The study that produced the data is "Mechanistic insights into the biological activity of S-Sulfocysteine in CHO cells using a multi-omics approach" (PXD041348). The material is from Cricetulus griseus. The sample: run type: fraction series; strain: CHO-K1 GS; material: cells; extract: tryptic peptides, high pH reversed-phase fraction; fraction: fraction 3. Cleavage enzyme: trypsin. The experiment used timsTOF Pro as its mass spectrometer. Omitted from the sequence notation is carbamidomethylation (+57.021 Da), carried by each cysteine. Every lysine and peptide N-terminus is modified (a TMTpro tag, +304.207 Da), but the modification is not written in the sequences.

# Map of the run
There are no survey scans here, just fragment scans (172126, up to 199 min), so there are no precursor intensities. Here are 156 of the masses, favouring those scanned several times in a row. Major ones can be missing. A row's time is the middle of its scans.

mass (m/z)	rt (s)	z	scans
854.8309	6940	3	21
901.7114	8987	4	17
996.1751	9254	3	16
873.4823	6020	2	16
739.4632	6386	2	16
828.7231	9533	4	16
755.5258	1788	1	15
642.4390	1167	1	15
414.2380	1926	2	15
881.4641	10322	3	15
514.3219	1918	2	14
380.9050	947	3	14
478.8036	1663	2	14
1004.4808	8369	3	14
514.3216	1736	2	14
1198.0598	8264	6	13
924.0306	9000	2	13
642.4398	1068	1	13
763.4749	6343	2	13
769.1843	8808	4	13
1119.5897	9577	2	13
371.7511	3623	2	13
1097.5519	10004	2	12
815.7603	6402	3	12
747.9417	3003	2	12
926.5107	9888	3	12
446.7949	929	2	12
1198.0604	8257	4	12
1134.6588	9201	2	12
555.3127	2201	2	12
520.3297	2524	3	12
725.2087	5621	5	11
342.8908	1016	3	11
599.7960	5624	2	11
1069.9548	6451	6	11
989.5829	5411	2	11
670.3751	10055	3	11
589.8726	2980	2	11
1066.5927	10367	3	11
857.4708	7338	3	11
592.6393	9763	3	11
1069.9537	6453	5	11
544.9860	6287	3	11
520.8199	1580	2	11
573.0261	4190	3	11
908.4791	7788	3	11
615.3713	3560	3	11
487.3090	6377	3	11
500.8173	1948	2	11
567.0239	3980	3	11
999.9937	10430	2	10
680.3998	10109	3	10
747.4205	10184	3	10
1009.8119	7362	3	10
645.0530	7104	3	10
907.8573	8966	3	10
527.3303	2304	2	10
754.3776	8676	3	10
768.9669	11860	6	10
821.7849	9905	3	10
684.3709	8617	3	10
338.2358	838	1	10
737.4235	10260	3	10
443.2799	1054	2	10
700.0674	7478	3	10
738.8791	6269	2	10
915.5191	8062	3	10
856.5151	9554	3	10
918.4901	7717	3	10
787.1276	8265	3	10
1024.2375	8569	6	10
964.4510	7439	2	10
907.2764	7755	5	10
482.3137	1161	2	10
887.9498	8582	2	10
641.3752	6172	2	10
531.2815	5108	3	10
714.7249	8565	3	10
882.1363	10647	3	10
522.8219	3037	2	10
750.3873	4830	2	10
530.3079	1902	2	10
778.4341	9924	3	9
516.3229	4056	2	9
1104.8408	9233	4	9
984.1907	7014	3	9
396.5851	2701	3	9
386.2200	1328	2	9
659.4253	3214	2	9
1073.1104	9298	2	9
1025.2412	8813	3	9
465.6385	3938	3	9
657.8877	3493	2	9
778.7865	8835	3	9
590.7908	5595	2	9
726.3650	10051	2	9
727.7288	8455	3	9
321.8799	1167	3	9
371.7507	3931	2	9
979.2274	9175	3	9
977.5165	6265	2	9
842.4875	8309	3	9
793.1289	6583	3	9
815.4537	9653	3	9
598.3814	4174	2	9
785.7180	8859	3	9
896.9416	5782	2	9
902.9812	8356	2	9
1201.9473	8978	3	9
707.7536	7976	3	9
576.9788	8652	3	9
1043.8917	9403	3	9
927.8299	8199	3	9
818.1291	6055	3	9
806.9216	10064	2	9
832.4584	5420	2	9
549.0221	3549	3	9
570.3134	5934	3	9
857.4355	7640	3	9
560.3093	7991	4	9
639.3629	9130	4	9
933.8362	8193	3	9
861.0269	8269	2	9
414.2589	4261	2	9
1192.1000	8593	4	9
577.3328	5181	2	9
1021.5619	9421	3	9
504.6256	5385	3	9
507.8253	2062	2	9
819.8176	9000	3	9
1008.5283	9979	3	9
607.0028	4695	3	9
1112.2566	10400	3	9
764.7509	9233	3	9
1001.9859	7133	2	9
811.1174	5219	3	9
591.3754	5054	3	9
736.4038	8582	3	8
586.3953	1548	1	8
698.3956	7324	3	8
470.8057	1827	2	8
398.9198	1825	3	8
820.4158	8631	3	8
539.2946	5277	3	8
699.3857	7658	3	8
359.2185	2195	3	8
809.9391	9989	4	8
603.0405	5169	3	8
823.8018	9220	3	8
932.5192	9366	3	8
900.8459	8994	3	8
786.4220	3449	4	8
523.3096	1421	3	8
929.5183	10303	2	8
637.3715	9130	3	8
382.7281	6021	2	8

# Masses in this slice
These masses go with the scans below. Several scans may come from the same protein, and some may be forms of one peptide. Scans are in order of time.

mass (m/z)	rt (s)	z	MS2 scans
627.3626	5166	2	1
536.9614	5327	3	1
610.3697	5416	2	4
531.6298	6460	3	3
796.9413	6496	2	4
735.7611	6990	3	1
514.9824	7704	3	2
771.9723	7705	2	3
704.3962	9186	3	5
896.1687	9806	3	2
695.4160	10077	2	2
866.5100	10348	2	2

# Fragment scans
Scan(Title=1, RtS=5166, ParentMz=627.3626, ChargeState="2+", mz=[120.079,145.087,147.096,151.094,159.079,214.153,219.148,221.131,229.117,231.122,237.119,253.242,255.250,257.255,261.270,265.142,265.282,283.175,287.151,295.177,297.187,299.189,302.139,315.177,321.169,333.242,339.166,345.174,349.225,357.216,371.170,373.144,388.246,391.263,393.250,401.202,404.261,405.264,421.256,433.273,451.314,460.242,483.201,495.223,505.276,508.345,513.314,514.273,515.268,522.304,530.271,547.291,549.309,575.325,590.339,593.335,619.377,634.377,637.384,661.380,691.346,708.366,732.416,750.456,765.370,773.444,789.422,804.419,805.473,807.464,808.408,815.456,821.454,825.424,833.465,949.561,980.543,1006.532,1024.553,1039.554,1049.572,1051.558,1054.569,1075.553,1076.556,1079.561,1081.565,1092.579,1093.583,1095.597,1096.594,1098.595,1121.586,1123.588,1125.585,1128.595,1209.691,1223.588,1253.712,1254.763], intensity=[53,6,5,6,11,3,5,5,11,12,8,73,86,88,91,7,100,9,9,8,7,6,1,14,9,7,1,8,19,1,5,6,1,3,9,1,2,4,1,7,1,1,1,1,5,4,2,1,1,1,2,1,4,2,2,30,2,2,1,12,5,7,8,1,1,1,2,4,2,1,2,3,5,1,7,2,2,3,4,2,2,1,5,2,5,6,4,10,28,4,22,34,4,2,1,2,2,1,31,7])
Assigned peaks:
immonium F	120.079
y3	421.256
b1	433.273
y4-NH3	505.276
y4	522.304
y5-H2O	575.325
y5	593.335
b3	661.380
y6-NH3	691.346
y6	708.366
b4	732.416
y7-NH3	804.419
a5	805.473
b5-H2O	815.456
y7	821.454
b5	833.465
b6	980.543
precursor	1253.712
Putative IDs:
1. QIDATFVR (confidence 0.90)

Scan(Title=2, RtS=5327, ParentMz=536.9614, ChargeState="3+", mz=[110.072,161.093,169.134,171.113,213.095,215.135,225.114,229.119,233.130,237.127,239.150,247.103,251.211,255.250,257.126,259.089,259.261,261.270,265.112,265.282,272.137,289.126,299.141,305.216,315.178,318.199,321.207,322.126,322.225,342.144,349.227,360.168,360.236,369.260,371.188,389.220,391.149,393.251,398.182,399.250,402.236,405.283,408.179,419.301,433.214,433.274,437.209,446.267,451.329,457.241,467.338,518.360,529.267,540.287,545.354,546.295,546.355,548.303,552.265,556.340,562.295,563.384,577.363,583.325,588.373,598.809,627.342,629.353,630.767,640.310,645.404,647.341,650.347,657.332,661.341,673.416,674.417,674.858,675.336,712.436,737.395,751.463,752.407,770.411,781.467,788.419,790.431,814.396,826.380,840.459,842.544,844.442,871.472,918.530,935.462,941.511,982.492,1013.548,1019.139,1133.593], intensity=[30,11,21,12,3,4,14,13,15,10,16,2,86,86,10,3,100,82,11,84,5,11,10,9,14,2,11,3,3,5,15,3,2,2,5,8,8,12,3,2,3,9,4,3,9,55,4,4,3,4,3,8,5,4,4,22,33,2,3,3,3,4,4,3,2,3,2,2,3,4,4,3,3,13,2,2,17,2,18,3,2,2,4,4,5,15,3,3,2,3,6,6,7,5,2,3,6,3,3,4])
Assigned peaks:
y2-NH3	272.137
intact tag	305.216
a1	405.283
y4	433.214
b1	433.274
a2	518.360
y5-NH3	529.267
y5	546.295
b2	546.355
y6-H2O	657.332
b3	674.417
y6	675.336
y7-H2O	770.411
y7	788.419
y8	935.462
Putative IDs:
1. QLQM[Oxidation]LELGSNR (confidence 0.99)

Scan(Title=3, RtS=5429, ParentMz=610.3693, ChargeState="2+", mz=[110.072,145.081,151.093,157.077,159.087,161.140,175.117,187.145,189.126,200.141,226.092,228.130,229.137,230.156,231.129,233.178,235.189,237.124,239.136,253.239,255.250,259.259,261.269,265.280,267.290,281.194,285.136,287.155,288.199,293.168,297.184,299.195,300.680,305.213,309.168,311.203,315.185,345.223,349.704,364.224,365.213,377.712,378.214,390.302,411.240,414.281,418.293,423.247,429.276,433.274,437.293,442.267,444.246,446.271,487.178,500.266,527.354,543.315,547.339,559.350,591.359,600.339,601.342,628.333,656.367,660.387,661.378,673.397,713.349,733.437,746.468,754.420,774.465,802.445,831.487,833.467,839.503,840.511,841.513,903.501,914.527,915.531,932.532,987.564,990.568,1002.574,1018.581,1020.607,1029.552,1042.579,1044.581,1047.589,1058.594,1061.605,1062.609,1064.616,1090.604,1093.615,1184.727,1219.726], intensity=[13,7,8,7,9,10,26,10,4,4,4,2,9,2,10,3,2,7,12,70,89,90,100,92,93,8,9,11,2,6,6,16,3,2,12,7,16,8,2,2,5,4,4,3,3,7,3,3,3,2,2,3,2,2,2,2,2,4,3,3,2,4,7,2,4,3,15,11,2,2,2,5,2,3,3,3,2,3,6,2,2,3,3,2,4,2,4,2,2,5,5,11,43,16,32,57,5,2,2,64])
Assigned peaks:
y1	175.117
y2	288.199
intact tag	305.213
a1	390.302
b1	418.293
y4	446.271
b2	547.339
y5	559.350
y6-NH3	656.367
b3	661.378
y6	673.397
a4	746.468
b4	774.465
y7	802.445
b5	831.487
b6-H2O	914.527
b6	932.532
precursor	1219.726
Putative IDs:
1. IENIGTLR (confidence 0.90)

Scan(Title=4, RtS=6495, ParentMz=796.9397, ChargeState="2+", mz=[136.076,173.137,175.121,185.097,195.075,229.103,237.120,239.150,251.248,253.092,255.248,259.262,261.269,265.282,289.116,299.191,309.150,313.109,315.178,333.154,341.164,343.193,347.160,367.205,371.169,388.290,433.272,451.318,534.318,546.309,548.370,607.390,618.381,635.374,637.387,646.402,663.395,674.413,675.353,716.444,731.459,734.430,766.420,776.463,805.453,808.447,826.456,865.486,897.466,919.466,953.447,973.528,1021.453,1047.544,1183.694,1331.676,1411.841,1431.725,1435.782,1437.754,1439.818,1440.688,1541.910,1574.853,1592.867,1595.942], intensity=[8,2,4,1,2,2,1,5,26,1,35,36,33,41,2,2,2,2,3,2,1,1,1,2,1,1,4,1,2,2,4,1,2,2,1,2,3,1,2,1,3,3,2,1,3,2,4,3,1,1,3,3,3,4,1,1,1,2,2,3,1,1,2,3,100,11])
Against scan 2, this peptide measures about 16.00 Da lighter. The peaks in common include scan 2's b1 and b3. Shifted by that mass: that scan's y8 to 919.466.
Assigned peaks:
y1	175.121
b1	433.272
y5	546.309
b3	674.413
y6	675.353
b4	805.453
y8	919.466
y9	1047.544
Putative IDs:
1. QLQMLELGSNR (confidence 0.90)

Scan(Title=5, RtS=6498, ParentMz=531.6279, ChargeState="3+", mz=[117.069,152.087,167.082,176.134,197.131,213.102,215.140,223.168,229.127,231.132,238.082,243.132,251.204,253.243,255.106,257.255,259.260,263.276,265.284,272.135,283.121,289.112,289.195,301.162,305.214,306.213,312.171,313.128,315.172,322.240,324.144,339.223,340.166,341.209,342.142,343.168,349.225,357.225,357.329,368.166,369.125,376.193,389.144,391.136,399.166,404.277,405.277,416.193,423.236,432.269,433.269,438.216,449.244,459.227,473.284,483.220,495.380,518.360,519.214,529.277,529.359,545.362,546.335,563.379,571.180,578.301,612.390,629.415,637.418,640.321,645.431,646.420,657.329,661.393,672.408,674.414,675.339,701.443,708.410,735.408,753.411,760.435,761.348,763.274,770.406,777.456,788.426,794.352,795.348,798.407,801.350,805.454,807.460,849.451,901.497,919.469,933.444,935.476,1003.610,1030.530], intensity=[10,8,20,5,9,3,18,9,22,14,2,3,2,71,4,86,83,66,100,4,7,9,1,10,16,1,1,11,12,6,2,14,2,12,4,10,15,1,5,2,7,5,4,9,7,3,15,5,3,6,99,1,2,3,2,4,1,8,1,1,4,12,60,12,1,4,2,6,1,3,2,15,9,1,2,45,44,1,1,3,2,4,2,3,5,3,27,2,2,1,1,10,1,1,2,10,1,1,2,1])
Same neutral mass as scan 4, in a different charge state and at about the same time. Shared peaks include scan 4's b1, b3, b4, y6 and y8.
Assigned peaks:
y2-NH3	272.135
intact tag	305.214
y3	376.193
a1	405.277
y4-NH3	416.193
b1	433.269
a2	518.360
y5-NH3	529.277
a3	646.420
y6-H2O	657.329
b3	674.414
y6	675.339
y7-H2O	770.406
a4	777.456
y7	788.426
b4	805.454
y8	919.469
Putative IDs:
1. QLQMLELGSNR (confidence 0.95)

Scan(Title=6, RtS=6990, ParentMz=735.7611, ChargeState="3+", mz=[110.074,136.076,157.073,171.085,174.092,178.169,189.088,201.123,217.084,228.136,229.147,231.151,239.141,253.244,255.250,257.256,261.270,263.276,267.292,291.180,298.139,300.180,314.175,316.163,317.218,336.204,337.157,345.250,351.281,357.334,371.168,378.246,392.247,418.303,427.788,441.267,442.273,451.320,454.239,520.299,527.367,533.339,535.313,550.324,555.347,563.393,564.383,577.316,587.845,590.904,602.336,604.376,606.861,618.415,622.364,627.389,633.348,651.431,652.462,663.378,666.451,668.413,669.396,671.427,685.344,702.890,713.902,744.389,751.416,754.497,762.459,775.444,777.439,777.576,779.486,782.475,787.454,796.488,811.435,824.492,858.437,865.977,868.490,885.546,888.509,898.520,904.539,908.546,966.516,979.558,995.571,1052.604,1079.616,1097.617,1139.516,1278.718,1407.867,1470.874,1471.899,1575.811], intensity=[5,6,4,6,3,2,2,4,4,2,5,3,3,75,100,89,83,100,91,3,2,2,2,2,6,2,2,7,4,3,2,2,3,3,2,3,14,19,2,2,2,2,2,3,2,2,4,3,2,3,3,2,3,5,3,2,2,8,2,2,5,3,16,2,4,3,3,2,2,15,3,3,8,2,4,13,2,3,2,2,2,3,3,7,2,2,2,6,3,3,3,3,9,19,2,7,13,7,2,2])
Assigned peaks:
immonium H	110.074
y3-H2O^2	317.218
b1	442.273
y1	451.320
a2	527.367
b2	555.347
y3	651.431
b4	669.396
b11^2	713.902
y4-NH3	762.459
y4	779.486
b5	782.475
y5	908.546
y6	995.571
b8-H2O	1079.616
b8	1097.617
Putative IDs:
1. HIGGIVTDLSEQSLK (confidence 0.90)

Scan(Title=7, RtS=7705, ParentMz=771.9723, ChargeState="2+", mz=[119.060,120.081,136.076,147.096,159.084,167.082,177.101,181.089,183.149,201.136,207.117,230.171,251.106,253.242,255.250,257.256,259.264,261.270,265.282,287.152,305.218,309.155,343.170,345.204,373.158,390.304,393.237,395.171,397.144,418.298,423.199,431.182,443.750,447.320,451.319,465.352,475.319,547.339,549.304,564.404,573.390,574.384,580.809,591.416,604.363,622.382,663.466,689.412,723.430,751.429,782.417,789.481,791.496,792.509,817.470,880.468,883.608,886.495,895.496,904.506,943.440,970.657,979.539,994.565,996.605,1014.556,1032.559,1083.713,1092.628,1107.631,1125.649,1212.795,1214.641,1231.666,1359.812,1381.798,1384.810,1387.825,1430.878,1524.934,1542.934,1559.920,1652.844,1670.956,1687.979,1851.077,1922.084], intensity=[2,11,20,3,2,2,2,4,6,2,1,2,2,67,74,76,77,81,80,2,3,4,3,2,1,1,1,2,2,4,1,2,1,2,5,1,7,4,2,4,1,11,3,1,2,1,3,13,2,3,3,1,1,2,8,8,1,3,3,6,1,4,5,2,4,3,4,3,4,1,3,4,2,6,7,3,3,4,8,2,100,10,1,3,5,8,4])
Assigned peaks:
immonium F	120.081
a1	390.304
b1	418.298
y1	451.319
b2	547.339
y2	564.404
b3	604.363
y3	663.466
a4	723.430
b4	751.429
y4	792.509
b5	880.468
b6	979.539
y6	996.605
b7	1092.628
y7-H2O	1107.631
y7	1125.649
precursor	1542.934
Putative IDs:
1. IEGFEVLK (confidence 0.90)
Looks chimeric with: GIVDQSQQAYQEAFEISKK, 4+, precursor 771.18. Ions: b2 475.319, b3 574.384, b4 689.412, b5 817.470, b6 904.506, y3 970.657, b7 1032.559, y7 1430.878, y8 1559.920, y9 1687.979, y11 1922.084

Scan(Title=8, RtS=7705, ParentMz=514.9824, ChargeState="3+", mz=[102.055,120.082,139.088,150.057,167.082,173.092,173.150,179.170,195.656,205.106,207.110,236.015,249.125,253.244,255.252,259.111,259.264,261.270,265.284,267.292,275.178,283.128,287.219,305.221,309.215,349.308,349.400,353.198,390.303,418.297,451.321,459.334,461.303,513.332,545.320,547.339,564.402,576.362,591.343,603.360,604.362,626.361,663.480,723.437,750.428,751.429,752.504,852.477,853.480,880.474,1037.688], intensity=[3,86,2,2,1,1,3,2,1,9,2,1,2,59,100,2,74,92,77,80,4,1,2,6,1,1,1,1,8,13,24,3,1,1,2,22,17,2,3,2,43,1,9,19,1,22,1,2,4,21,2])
Same neutral mass as scan 7, at another charge and at about the same time. The peaks in common include scan 7's b1, b2, b3, b4, b5, y1, y2 and y3.
Assigned peaks:
immonium E	102.055
immonium F	120.082
a1	390.303
b1	418.297
y1	451.321
b2	547.339
y2	564.402
a3	576.362
b3	604.362
y3	663.480
a4	723.437
b4	751.429
a5	852.477
b5	880.474
Putative IDs:
1. IEGFEVLK (confidence 0.99)

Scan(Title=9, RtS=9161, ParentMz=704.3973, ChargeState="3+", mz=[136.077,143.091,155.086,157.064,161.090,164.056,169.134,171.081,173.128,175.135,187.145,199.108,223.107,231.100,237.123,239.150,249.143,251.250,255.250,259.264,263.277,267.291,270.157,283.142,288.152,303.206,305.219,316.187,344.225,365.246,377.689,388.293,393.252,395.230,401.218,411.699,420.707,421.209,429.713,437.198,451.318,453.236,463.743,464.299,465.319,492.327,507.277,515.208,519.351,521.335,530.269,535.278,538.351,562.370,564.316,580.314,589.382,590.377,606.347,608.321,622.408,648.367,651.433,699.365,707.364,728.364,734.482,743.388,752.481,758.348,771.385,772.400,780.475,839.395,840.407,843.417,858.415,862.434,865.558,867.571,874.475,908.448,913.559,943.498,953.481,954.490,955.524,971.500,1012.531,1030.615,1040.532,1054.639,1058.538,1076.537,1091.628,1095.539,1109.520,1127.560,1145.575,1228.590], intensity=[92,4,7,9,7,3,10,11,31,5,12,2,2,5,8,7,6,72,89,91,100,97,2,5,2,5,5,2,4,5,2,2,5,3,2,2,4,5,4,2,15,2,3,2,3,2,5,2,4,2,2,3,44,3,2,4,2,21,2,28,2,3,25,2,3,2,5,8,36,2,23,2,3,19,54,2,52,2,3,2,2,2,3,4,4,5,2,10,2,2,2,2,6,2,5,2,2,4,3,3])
Assigned peaks: -
Putative IDs: unidentified

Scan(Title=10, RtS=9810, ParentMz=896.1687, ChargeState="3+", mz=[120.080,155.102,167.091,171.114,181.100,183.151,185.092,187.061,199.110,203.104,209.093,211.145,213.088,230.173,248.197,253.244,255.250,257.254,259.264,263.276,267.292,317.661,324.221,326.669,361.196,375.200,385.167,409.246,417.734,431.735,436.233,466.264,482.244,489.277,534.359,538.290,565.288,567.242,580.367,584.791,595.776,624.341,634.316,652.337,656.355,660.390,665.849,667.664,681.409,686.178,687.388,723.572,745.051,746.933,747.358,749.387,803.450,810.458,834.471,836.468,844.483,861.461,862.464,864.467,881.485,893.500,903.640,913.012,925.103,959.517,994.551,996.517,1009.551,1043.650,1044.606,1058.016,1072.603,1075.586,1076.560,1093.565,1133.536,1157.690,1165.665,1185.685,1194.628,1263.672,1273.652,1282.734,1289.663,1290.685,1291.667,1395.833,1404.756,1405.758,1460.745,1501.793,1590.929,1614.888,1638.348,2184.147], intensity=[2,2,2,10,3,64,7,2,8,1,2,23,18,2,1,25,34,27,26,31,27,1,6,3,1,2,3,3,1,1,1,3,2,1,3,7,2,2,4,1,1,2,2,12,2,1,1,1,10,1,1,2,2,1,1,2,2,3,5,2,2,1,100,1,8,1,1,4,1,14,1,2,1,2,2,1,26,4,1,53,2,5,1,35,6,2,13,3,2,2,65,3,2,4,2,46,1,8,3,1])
Assigned peaks:
int. SP	185.092
int. PI	211.145
int. PD	213.088
int. PLPT	409.246
y7-H2O^2	538.290
b2	565.288
y2	580.367
a3	624.341
b3-H2O	634.316
b3	652.337
y3	681.409
b4	749.387
y4	810.458
a5	834.471
b5	862.464
y5-NH3	864.467
y5	881.485
y14^2	913.012
b6	959.517
y6	996.517
a7	1044.606
b7	1072.603
y7-NH3	1076.560
y7	1093.565
a8	1157.690
b8	1185.685
y8	1194.628
y9-H2O	1273.652
b9	1282.734
y9	1291.667
b10	1395.833
y10	1404.756
y11	1501.793
y12	1614.888
Putative IDs:
1. MESPIPILPLPTPDAETEK (confidence 0.99)

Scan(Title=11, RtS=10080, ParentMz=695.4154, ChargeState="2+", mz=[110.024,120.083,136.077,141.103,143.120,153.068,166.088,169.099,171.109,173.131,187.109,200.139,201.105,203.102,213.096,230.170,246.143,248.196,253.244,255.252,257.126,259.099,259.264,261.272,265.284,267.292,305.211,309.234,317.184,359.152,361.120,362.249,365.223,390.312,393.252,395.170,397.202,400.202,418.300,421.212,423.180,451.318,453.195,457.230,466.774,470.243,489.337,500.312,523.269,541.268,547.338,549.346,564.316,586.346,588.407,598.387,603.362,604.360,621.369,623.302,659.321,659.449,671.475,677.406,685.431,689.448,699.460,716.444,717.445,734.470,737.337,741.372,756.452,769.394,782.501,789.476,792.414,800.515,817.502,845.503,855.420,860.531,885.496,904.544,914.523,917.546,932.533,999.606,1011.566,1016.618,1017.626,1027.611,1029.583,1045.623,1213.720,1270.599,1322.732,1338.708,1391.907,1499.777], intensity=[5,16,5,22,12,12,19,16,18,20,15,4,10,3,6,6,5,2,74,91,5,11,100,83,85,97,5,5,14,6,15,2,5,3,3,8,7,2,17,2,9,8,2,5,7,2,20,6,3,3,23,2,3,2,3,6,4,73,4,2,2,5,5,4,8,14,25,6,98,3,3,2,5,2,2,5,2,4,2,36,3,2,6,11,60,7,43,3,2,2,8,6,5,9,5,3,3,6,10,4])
Assigned peaks:
y2	246.143
intact tag	305.211
b1	418.300
b2	547.338
b3-H2O	586.346
b3	604.360
a4	689.448
b4	717.445
a5	817.502
b5	845.503
a6	904.544
b6-H2O	914.523
b6	932.533
a7	1017.626
b7-H2O	1027.611
b7	1045.623
Putative IDs:
1. IEGLQSLVNL (confidence 0.99)

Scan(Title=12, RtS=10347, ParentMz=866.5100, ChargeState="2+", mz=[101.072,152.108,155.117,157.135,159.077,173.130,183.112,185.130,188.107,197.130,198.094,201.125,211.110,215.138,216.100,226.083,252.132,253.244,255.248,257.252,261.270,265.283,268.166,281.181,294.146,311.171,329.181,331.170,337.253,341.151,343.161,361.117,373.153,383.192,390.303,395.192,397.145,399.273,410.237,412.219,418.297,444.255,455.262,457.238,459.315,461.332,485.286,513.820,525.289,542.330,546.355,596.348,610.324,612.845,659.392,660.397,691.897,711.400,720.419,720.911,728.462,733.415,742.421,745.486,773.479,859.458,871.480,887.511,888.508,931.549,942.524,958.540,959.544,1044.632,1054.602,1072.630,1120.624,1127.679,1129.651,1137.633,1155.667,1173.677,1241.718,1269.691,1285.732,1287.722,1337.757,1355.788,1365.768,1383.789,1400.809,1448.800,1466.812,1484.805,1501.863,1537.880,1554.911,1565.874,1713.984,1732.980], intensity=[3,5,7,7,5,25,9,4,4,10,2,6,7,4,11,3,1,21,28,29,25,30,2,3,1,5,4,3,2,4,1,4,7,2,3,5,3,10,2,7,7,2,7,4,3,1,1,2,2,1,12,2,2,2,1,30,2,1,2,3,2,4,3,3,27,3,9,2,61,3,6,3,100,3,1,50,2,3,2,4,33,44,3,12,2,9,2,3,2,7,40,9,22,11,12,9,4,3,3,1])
Assigned peaks:
immonium Q	101.072
int. LT	215.138
int. LTN-H2O	311.171
int. LTN	329.181
int. NLD	343.161
a1	390.303
b1	418.297
b2	546.355
b3	660.397
a4	745.486
b4	773.479
b5-NH3	871.480
b5	888.508
a6	931.549
b6-NH3	942.524
b6	959.544
a7	1044.632
b7	1072.630
b8-H2O	1155.667
b8	1173.677
b9	1287.722
b10	1400.809
Putative IDs:
1. LQNLDALTNLTVL (confidence 0.99)

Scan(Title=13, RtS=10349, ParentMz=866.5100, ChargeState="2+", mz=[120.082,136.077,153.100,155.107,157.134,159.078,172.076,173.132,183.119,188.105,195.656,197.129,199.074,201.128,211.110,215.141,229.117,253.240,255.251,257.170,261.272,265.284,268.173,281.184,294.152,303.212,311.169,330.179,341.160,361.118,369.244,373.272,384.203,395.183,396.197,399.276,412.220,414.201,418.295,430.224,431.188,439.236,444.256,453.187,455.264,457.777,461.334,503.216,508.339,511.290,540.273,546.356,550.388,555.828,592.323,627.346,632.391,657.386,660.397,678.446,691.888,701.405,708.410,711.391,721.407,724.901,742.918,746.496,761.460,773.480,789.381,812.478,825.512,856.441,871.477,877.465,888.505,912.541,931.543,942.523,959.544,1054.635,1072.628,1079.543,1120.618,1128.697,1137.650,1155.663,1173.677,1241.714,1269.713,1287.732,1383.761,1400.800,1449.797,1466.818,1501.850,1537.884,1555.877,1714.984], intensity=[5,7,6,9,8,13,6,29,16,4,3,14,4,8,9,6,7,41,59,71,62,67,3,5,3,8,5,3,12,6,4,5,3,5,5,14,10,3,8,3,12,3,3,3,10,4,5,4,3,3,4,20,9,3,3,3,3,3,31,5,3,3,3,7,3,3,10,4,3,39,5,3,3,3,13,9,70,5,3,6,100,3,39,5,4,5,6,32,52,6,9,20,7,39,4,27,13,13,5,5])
The same precursor as scan 12 and at about the same time. The peaks in common include scan 12's b2, b3, b4, b5, b6, b7, b8 and b10.
Assigned peaks:
b1	418.295
b2	546.356
b3	660.397
b4	773.480
b5-NH3	871.477
b5	888.505
a6	931.543
b6-NH3	942.523
b6	959.544
b7	1072.628
b8-H2O	1155.663
b8	1173.677
b9-H2O	1269.713
b10	1400.800
b11	1501.850
Putative IDs:
1. LQNLDALTNLTVL (confidence 0.99)

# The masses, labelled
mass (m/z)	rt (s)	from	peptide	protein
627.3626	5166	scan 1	QIDATFVR	Ppp1r7
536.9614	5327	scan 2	QLQM[Oxidation]LELGSNR	Ppp1r7
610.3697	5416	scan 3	IENIGTLR	Ppp1r7
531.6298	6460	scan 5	QLQMLELGSNR	Ppp1r7
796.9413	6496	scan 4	QLQMLELGSNR	Ppp1r7
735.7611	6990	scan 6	HIGGIVTDLSEQSLK	Ppp1r7
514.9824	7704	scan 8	IEGFEVLK	Ppp1r7
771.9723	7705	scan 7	IEGFEVLK	Ppp1r7
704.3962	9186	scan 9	unlabelled	-
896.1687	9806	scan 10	MESPIPILPLPTPDAETEK	Septin5
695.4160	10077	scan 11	IEGLQSLVNL	Ppp1r7
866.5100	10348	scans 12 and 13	LQNLDALTNLTVL	Ppp1r7

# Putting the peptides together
- Scans 1, 2, 3, 4, 5, 6, 7, 8, 11, 12 and 13: 7 peptides of Protein phosphatase 1 regulatory subunit 7 (Ppp1r7, A0A8C2LDW2). These scans cover residues 35-49, 92-99, 180-198, 224-236, 246-255 and 353-360 of its 361 residues.